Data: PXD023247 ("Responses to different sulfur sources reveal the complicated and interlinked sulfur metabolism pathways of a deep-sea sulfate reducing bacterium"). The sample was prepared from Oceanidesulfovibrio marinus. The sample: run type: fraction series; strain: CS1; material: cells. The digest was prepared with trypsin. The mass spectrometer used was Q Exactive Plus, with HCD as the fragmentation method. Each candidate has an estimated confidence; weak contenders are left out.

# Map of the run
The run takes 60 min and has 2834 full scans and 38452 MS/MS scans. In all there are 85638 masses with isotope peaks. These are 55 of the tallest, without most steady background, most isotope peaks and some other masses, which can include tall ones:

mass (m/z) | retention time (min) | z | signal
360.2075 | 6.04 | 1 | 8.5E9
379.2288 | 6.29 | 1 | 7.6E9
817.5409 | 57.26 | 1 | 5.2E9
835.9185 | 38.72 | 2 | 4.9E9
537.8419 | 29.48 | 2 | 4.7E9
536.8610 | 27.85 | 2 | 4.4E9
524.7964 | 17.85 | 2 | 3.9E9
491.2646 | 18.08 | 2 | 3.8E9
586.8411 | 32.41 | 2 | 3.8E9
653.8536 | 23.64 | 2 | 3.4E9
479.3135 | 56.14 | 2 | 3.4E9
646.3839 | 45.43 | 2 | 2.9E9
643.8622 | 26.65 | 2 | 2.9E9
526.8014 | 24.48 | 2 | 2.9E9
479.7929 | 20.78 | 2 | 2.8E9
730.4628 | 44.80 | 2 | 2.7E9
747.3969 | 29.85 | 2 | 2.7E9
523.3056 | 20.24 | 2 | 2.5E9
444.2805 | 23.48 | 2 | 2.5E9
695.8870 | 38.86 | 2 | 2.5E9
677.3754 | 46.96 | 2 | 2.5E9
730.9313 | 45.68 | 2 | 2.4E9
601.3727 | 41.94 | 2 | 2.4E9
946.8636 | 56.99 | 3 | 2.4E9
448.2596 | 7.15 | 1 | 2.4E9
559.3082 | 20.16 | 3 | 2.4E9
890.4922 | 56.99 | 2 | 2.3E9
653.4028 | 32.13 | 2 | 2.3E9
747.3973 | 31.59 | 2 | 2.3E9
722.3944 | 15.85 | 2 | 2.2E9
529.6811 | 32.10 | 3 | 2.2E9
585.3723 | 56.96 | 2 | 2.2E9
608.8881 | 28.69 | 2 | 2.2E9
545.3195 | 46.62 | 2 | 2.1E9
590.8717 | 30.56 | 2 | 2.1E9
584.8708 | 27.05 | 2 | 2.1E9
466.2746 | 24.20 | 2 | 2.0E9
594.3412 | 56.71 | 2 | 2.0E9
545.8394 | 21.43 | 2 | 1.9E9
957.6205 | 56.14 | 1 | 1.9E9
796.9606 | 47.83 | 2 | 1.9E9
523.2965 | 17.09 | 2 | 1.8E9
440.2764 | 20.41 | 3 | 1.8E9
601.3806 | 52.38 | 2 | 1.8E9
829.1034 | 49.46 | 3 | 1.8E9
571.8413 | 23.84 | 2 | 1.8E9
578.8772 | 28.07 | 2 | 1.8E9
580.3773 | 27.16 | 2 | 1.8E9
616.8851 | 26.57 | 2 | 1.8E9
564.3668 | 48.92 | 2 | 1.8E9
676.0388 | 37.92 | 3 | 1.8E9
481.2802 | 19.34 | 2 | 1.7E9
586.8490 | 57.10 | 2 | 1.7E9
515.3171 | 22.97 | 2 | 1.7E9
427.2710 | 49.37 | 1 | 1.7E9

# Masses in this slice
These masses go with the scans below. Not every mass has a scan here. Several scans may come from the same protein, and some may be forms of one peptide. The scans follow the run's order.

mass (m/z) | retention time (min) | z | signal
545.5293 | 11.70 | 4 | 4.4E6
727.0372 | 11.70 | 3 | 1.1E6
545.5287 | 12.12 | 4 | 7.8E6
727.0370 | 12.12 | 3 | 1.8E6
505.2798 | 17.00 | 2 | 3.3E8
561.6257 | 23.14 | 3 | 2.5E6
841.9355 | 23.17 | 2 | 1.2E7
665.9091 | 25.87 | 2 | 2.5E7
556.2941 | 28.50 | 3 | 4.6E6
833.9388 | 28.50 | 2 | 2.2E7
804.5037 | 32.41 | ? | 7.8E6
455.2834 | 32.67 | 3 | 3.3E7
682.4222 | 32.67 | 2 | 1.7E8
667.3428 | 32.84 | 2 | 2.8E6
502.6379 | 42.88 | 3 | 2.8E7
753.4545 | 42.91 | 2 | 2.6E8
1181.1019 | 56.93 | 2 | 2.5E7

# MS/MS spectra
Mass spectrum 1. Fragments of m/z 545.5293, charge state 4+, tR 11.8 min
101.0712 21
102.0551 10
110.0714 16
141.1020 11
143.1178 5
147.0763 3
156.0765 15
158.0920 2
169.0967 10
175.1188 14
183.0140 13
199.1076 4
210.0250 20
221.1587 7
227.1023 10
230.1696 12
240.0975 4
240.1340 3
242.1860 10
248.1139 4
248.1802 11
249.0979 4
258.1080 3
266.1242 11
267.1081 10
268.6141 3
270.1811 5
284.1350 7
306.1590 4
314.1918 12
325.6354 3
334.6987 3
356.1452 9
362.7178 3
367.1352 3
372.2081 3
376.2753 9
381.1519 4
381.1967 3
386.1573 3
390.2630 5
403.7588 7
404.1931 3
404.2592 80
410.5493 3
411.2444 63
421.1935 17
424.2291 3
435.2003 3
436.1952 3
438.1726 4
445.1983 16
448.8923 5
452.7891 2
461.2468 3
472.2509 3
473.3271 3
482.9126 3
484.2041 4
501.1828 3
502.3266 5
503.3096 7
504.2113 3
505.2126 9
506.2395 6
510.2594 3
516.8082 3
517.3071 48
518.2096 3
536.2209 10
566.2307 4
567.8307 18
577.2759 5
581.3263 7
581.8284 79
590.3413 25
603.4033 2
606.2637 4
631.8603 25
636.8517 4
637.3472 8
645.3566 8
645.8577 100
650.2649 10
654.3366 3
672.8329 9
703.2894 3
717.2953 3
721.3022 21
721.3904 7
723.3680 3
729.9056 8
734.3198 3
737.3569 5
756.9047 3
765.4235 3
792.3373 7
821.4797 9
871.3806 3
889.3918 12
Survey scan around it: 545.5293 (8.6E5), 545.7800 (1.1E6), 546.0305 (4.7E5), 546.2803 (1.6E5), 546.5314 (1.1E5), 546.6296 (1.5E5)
Peptide: [TMT6plex]-GYK[TMT6plex]PEEQPAANN[Deamidated]HQH
Assignment confidence: 98%
Ions assigned:
645.8577: b7^2
404.2592: b3^2
581.8284: b6^2
517.3071: b5^2
101.0712: imm(Q)
721.3022: y6
421.1935: y3
110.0714: imm(H)
445.1983: y8^2
156.0765: y1
889.3918: y8
230.1696: intact tag
266.1242: y2-18
141.1020: int(PA-28)
536.2209: y4
227.1023: int(PE)
267.1081: y2-17
650.2649: y5
169.0967: int(PA)
102.0551: imm(E)
356.1452: int(PEE)
729.9056: b9^2
637.3472: b7-17^2
792.3373: y7
721.3904: b9-17^2
284.1350: y2
199.1076: int(PE-28)
484.2041: int(PEEQ)
381.1519: int(N[Deamidated]HQ)
240.0975: int(EQ-18)
438.1726: int(ANN[Deamidated]H)
636.8517: b7-18^2
606.2637: int(PAANN[Deamidated]H)
268.6141: y4^2
240.1340: int(PAA)
765.4235: b10^2
518.2096: y4-18
258.1080: int(EQ)
367.1352: int(NN[Deamidated]H)
325.6354: y5^2
756.9047: b10-17^2
452.7891: b4^2

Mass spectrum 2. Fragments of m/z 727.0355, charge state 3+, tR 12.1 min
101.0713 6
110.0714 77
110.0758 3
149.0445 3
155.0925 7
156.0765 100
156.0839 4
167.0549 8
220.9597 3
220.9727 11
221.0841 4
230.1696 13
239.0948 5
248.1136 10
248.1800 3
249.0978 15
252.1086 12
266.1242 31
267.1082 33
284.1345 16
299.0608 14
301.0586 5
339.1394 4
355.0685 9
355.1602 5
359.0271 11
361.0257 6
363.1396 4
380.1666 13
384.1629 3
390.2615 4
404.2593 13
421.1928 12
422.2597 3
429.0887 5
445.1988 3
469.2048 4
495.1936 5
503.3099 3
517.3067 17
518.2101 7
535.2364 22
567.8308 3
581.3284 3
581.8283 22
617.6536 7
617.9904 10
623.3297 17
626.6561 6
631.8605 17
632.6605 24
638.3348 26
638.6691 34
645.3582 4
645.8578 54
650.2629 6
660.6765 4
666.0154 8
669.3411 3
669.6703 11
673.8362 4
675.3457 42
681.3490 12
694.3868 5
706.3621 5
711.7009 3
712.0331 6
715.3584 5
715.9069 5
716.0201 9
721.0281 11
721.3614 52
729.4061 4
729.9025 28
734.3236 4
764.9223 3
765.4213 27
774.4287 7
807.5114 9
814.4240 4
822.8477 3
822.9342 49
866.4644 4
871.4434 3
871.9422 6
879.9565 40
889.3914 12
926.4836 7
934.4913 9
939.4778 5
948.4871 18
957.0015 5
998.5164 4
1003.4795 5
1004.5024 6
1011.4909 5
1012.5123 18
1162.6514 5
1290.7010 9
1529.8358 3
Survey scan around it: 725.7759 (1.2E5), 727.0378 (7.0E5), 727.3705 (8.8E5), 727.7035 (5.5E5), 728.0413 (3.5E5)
Same neutral mass as scan 1, in a different charge state and at about the same time. A modification may sit on another residue here, which would move the fragments between the two sites. Recurring here: scan 1's b9^2, b10^2, y1, y2, y3, y5, y8 and y8^2.
Peptide: [TMT6plex]-GYK[TMT6plex]PEEQPAAN[Deamidated]NHQH
Assignment confidence: 99%
Ions assigned:
156.0765: y1
110.0714: imm(H)
645.8578: b7^2
721.3614: precursor-17^3
822.9342: b11^2
879.9565: b12^2
267.1082: y2-17
266.1242: y2-18
729.9025: b9^2
765.4213: b10^2
535.2364: y4
581.8283: b6^2
1012.5123: b14^2
948.4871: b13^2
517.3067: b5^2
284.1345: y2
380.1666: int(NHQ)
404.2593: b3^2
230.1696: intact tag
889.3914: y8
421.1928: y3
252.1086: int(NH)
721.0281: precursor-18^3
807.5114: b3
1290.7010: b7
518.2101: y4-17
650.2629: y5
101.0713: imm(Q)
871.9422: b12-17^2 isotope
1162.6514: b6
694.3868: b8^2
939.4778: b13-18^2
495.1936: int(N[Deamidated]NHQ)
355.1602: int(EQP)
469.2048: int(PAAN[Deamidated]N)
814.4240: b11-17^2
445.1988: y8^2
871.4434: b12-17^2
422.2597: a2
1529.8358: b10

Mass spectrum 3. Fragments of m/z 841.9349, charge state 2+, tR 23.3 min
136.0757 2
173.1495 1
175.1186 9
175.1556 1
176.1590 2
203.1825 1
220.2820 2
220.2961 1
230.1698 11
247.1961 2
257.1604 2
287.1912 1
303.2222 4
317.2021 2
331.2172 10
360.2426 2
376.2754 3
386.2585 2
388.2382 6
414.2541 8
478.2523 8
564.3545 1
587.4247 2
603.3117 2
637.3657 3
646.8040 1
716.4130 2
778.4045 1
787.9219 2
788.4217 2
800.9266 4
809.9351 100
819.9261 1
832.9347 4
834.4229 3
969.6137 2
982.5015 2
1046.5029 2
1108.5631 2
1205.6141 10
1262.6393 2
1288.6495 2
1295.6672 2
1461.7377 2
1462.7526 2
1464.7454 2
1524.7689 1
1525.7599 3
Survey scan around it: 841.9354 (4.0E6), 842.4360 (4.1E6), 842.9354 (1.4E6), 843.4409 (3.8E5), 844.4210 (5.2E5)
Peptide: [TMT6plex]-TM[Oxidation]PPSSAEYTVVR
Assignment confidence: 90%
Ions assigned:
809.9351: precursor-64^2
230.1698: intact tag
1205.6141: y11
331.2172: b1
175.1186: y1
478.2523: b2
414.2541: b2-64
832.9347: precursor-18^2
303.2222: a1
637.3657: y5
603.3117: y11^2
1288.6495: y12-64
136.0757: imm(Y)
1108.5631: y10
1046.5029: b8
257.1604: y2-17
982.5015: b8-64

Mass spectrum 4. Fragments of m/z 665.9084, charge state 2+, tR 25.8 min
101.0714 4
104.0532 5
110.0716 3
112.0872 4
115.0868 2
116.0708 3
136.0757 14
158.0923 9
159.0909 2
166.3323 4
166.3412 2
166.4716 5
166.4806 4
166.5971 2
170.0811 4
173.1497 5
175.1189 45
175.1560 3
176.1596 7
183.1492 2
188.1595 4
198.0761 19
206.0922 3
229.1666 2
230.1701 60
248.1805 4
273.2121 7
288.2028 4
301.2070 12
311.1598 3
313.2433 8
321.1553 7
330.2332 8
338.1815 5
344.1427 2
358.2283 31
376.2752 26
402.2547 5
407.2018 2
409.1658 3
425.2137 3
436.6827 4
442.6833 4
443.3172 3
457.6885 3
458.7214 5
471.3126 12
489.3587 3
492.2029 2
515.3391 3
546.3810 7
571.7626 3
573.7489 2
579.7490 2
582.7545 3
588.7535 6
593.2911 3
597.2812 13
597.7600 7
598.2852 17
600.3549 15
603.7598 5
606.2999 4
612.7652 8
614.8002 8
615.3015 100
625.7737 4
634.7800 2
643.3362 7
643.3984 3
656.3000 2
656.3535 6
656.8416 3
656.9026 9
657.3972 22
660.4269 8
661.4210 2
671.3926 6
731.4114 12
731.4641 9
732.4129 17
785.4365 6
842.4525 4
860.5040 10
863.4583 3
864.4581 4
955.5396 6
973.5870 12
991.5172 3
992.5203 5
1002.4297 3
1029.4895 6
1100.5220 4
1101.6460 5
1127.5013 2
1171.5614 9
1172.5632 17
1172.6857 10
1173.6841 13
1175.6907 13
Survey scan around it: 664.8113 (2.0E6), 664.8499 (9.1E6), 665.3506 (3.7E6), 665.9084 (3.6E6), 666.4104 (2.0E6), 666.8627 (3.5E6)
Peptide: [TMT6plex]-QLEANGLK[TMT6plex]
Assignment confidence: 99%
Ions assigned:
230.1701: intact tag
358.2283: b1
376.2752: y1
657.3972: precursor-17^2
600.3549: b3
471.3126: b2
973.5870: y7
860.5040: y6
731.4641: y5
656.9026: precursor-18^2
660.4269: y4
330.2332: a1
546.3810: y3
671.3926: b4
955.5396: b7
785.4365: b5
101.0714: imm(Q)
842.4525: b6
643.3984: y4-17
443.3172: a2
489.3587: y2

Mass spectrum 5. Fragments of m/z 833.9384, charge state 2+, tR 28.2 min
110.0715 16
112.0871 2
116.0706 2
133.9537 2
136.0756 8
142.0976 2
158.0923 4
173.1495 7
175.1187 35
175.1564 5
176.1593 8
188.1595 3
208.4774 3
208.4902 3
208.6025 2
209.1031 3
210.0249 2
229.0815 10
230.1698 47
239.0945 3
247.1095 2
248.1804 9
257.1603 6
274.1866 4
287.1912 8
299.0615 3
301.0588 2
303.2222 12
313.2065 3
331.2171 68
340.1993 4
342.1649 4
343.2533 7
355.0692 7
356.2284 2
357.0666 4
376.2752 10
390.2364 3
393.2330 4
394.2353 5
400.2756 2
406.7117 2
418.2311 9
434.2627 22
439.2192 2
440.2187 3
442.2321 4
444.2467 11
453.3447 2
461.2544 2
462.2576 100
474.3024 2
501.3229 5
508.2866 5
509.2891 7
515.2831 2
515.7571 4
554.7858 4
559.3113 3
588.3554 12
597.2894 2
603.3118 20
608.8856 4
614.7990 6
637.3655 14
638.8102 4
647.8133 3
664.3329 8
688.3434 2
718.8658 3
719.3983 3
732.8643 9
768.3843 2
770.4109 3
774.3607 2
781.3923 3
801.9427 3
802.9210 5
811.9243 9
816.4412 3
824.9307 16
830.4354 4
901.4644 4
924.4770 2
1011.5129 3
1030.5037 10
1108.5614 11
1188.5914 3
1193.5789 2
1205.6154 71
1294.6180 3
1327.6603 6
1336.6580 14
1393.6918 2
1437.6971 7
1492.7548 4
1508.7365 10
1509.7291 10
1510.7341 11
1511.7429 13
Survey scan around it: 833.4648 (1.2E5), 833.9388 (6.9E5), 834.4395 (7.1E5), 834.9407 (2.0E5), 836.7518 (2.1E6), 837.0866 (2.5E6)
Relative to scan 3, this peptide measures about 15.99 Da lighter. Recurring here: scan 3's b1, y1, y5, y10, y11 and y11^2. Shifted by that mass: that scan's b2 to 462.2576, b8 to 1030.5037.
Peptide: [TMT6plex]-TMPPSSAEYTVVR
Assignment confidence: 99%
Ions assigned:
462.2576: b2
1205.6154: y11
331.2171: b1
230.1698: intact tag
175.1187: y1
434.2627: a2
603.3118: y11^2
824.9307: precursor-18^2
1336.6580: y12
637.3655: y5
303.2222: a1
444.2467: b2-18
1108.5614: y10
1030.5037: b8
136.0756: imm(Y)
257.1603: y2-17
1492.7548: b12
158.0923: y1-17
274.1866: y2
554.7858: y10^2
901.4644: b7
830.4354: b6
1011.5129: y9
1294.6180: b10
1188.5914: y11-17
559.3113: b3
474.3024: y4
924.4770: y8
112.0871: imm(R-17)
1193.5789: b9
1393.6918: b11
356.2284: y3-17

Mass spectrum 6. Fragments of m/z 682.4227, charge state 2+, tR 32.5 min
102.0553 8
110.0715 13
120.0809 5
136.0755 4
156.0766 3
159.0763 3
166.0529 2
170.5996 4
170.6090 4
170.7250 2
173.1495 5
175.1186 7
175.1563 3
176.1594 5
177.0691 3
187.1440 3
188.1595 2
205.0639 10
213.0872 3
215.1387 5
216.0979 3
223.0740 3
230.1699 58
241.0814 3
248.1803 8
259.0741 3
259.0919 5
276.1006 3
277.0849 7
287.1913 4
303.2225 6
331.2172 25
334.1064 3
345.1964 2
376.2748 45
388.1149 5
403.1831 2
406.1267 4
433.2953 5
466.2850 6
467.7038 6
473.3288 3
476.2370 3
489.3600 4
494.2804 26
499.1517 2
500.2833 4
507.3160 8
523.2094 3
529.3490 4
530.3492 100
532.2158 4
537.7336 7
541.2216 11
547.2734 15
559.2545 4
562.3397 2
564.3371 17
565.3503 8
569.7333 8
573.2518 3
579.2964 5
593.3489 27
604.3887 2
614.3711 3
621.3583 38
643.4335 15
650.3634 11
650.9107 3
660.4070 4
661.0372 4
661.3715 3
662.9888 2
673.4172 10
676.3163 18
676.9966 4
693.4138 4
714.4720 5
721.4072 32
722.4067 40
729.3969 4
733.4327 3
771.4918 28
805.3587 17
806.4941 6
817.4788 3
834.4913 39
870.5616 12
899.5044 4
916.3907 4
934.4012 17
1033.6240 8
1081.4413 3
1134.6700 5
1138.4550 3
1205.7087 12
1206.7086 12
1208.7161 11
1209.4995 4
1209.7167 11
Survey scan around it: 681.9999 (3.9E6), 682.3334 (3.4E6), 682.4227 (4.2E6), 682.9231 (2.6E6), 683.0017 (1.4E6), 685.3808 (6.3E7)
Peptide: [TMT6plex]-TYVGALPGK[TMT6plex]
Assignment confidence: 99%
Ions assigned:
530.3492: y3
230.1699: intact tag
376.2748: y1
834.4913: b6
721.4072: b5
771.4918: y6
593.3489: b3
494.2804: b2
331.2172: b1
643.4335: y4
870.5616: y7
673.4172: precursor-18^2
1033.6240: y8
565.3503: a3
303.2225: a1
806.4941: a6
466.2850: a2
433.2953: y2
714.4720: y5
136.0755: imm(Y)
693.4138: a5

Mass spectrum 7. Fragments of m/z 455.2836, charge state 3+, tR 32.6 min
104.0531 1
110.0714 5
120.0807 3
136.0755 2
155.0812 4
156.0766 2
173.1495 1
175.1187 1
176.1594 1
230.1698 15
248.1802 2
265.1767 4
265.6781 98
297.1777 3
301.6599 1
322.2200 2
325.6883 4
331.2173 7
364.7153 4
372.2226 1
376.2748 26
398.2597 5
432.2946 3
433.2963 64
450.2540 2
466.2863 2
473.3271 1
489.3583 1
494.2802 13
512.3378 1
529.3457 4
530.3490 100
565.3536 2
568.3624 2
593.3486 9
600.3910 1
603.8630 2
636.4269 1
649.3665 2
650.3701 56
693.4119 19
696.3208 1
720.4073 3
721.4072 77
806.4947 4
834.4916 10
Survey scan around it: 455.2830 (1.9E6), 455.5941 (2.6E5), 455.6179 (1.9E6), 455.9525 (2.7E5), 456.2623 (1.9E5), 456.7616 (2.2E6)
The same neutral mass as scan 6, at another charge and at about the same time. Recurring here: scan 6's b1, b2, b3, b5, b6, y1, y2 and y3.
Peptide: [TMT6plex]-TYVGALPGK[TMT6plex]
Assignment confidence: 99%
Ions assigned:
530.3490: y3
265.6781: y3^2
721.4072: b5
433.2963: y2
650.3701: b4
376.2748: y1
693.4119: a5
230.1698: intact tag
494.2802: b2
834.4916: b6
593.3486: b3
331.2173: b1
806.4947: a6
155.0812: int(PG)
565.3536: a3
322.2200: y4^2
466.2863: a2
136.0755: imm(Y)
512.3378: y3-18

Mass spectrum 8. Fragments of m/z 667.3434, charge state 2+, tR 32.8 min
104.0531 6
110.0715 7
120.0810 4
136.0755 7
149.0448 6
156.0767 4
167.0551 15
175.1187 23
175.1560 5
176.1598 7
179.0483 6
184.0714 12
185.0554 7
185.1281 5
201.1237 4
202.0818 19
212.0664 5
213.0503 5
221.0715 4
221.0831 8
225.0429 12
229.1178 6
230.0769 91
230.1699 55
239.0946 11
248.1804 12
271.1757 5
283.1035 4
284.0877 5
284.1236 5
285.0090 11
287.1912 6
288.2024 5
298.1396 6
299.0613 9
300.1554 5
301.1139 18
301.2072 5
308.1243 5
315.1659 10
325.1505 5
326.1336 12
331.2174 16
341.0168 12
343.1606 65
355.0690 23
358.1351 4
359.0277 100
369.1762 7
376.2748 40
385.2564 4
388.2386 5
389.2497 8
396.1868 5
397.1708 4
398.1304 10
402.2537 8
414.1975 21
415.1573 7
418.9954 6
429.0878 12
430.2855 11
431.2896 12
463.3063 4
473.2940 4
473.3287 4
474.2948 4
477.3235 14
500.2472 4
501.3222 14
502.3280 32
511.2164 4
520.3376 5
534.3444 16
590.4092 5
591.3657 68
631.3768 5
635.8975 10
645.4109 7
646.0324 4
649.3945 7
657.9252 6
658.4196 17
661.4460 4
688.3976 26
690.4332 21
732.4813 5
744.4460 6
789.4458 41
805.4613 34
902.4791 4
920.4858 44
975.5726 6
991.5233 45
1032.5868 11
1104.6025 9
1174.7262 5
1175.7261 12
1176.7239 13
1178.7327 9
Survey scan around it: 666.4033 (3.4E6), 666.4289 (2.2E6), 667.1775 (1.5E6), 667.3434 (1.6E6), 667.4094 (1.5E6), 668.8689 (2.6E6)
Peptide: NDLAMTGEITLR
Assignment confidence: 99%
Ions assigned:
230.0769: b2
343.1606: b3
991.5233: y9
920.4858: y8
789.4458: y7
688.3976: y6
175.1187: y1
414.1975: b4
202.0818: a2
326.1336: b3-17
315.1659: a3
1104.6025: y10
389.2497: y3
104.0531: imm(M)
271.1757: y2-17
325.1505: b3-18
288.2024: y2
212.0664: b2-18
396.1868: b4-18
300.1554: int(DLA)
213.0503: b2-17
631.3768: y5
397.1708: b4-17
902.4791: y8-18

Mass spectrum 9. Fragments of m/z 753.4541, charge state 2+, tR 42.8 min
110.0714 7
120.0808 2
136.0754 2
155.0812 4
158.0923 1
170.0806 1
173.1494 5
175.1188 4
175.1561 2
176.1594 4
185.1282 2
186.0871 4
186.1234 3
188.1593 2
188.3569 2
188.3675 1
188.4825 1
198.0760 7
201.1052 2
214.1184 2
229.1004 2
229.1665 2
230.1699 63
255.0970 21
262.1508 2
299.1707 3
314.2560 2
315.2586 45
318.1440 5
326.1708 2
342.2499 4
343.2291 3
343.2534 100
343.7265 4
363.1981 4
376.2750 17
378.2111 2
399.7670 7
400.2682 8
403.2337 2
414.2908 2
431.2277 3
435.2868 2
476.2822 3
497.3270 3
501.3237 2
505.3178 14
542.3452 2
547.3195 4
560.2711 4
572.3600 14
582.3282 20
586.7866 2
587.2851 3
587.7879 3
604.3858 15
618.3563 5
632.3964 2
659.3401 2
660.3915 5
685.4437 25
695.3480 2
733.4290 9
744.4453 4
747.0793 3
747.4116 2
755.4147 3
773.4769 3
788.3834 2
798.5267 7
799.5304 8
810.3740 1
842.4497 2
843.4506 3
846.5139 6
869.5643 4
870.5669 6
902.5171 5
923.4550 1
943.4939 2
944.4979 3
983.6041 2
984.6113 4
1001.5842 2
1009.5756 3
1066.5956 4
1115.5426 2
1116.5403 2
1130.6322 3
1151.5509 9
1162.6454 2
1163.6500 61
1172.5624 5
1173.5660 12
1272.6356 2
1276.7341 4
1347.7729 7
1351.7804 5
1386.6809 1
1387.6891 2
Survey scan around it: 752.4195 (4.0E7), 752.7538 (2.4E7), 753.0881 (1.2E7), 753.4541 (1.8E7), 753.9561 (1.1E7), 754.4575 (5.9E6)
Peptide: [TMT6plex]-LPGYLEVEK[TMT6plex]
Assignment confidence: 99%
Ions assigned:
343.2534: b1
230.1699: intact tag
1163.6500: y8
315.2586: a1
582.3282: y8^2
376.2750: y1
604.3858: y3
505.3178: y2
733.4290: y4
846.5139: y5
318.1440: int(PGY)
660.3915: b4
902.5171: b6
1066.5956: y7
560.2711: int(PGYLE)
155.0812: int(PG)
744.4453: precursor-18^2
497.3270: b3
773.4769: b5
1130.6322: b8
1009.5756: y6
431.2277: int(PGYL)
1001.5842: b7
136.0754: imm(Y)
659.3401: int(PGYLEV)
632.3964: a4
Likely co-fragmented peptide: [TMT6plex]-IASAILANVGGDTSHAAITSR, 3+, precursor 752.08. Ions: y1 175.1188, y2 262.1508, y3 363.1981, b2 414.2908, y4 476.2822, b3 501.3237, y5 547.3195, b4 572.3600, y6 618.3563, b5 685.4437, y7 755.4147, b6 798.5267, y8 842.4497, b7 869.5643, y9 943.4939, b8 983.6041, y11 1115.5426, y12 1172.5624

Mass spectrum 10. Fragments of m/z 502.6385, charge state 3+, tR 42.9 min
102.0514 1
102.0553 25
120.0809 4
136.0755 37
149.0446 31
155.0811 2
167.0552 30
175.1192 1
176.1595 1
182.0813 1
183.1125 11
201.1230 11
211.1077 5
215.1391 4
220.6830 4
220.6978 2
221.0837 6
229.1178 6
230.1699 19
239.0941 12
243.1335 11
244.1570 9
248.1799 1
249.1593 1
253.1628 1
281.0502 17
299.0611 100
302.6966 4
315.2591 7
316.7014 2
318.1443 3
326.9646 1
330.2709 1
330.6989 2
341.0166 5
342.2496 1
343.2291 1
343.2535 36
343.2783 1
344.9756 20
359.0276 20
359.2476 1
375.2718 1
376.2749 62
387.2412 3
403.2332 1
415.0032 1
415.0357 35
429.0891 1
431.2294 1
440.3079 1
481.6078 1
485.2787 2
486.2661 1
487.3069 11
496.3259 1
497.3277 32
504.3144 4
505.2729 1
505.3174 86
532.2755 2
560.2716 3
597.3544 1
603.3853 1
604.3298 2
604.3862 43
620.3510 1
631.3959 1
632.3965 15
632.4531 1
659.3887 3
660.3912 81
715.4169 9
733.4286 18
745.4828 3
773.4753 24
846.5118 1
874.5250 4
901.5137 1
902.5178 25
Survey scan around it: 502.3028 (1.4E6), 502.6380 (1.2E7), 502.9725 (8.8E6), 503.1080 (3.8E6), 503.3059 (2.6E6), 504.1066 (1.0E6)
The same neutral mass as scan 9, in a different charge state and at about the same time. The peaks in common include scan 9's b4, b5, b6, y1, y2, y3, y4 and y5.
Peptide: [TMT6plex]-LPGYLEVEK[TMT6plex]
Assignment confidence: 99%
Ions assigned:
505.3174: y2
660.3912: b4
376.2749: y1
604.3862: y3
136.0755: imm(Y)
343.2535: b1
497.3277: b3
902.5178: b6
102.0553: imm(E)
773.4753: b5
230.1699: intact tag
733.4286: y4
632.3965: a4
243.1335: int(LE)
487.3069: y2-18
201.1230: int(EV-28)
244.1570: y2-18^2
715.4169: y4-18
315.2591: a1
229.1178: int(EV)
211.1077: int(EV-18)
302.6966: y3^2
215.1391: int(LE-28)
874.5250: a6
745.4828: a5
318.1443: int(PGY)
560.2716: int(PGYLE)
155.0811: int(PG)
846.5118: y5
253.1628: y2^2
431.2294: int(PGYL)
359.2476: y1-17
440.3079: b2

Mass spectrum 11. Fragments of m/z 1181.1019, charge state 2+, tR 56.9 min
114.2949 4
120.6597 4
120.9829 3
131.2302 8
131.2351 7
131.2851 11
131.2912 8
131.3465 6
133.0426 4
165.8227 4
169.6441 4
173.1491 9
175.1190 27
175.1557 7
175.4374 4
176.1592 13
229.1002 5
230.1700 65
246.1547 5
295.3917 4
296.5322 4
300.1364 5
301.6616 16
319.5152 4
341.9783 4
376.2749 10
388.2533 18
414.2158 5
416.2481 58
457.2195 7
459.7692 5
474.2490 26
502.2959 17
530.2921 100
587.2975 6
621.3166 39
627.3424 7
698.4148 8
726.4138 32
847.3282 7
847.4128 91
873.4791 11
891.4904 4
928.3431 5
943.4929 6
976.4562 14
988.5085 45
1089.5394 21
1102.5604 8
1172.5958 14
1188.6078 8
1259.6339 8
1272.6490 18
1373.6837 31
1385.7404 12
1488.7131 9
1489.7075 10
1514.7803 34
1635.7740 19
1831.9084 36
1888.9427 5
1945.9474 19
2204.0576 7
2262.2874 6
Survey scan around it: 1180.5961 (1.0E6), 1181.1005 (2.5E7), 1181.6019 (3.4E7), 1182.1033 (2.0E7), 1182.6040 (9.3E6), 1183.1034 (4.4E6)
Peptide: [TMT6plex]-WNPVFDNAVLEPEFPMAR
Assignment confidence: 99%
Ions assigned:
530.2921: b2
847.4128: y7
230.1700: intact tag
416.2481: b1
988.5085: b6
621.3166: y5
1831.9084: y16
1514.7803: b11
726.4138: b4
1373.6837: y12
175.1190: y1
474.2490: y4
1089.5394: y9
1635.7740: y14
1945.9474: y17
388.2533: a1
1272.6490: b9
502.2959: a2
976.4562: y8
1385.7404: b10
873.4791: b5
1489.7075: y13 isotope
1488.7131: y13
698.4148: a4
1259.6339: y11
1188.6078: y10
1102.5604: b7
457.2195: y4-17
627.3424: b3
246.1547: y2
300.1364: int(PMA)
229.1002: int(PM)

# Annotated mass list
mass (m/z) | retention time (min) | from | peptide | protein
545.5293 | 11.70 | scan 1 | [TMT6plex]-GYK[TMT6plex]PEEQPAANN[Deamidated]HQH | lon
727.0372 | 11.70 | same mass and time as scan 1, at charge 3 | [TMT6plex]-GYK[TMT6plex]PEEQPAANN[Deamidated]HQH | lon
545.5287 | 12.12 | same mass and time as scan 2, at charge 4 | [TMT6plex]-GYK[TMT6plex]PEEQPAAN[Deamidated]NHQH | lon
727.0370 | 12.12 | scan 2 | [TMT6plex]-GYK[TMT6plex]PEEQPAAN[Deamidated]NHQH | lon
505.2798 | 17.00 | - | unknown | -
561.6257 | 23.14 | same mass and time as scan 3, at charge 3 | [TMT6plex]-TM[Oxidation]PPSSAEYTVVR | lon
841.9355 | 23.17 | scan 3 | [TMT6plex]-TM[Oxidation]PPSSAEYTVVR | lon
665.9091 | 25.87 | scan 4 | [TMT6plex]-QLEANGLK[TMT6plex] | lon
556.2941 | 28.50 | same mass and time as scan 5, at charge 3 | [TMT6plex]-TMPPSSAEYTVVR | lon
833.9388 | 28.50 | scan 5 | [TMT6plex]-TMPPSSAEYTVVR | lon
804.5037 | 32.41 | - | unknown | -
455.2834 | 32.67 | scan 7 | [TMT6plex]-TYVGALPGK[TMT6plex] | lon
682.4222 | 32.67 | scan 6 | [TMT6plex]-TYVGALPGK[TMT6plex] | lon
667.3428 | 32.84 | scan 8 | NDLAMTGEITLR | lon
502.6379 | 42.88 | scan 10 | [TMT6plex]-LPGYLEVEK[TMT6plex] | lon
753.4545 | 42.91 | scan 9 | [TMT6plex]-LPGYLEVEK[TMT6plex] | lon
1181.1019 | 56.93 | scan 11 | [TMT6plex]-WNPVFDNAVLEPEFPMAR | lon

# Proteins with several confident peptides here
- Scans 1, 2, 3, 4, 5, 6, 7, 8, 9, 10 and 11: 7 peptides of Lon protease (lon, A0ABX6NC79). These scans cover residues 108-125, 292-304, 409-417, 503-511, 523-530, 713-724 and 808-822 of its 822 residues.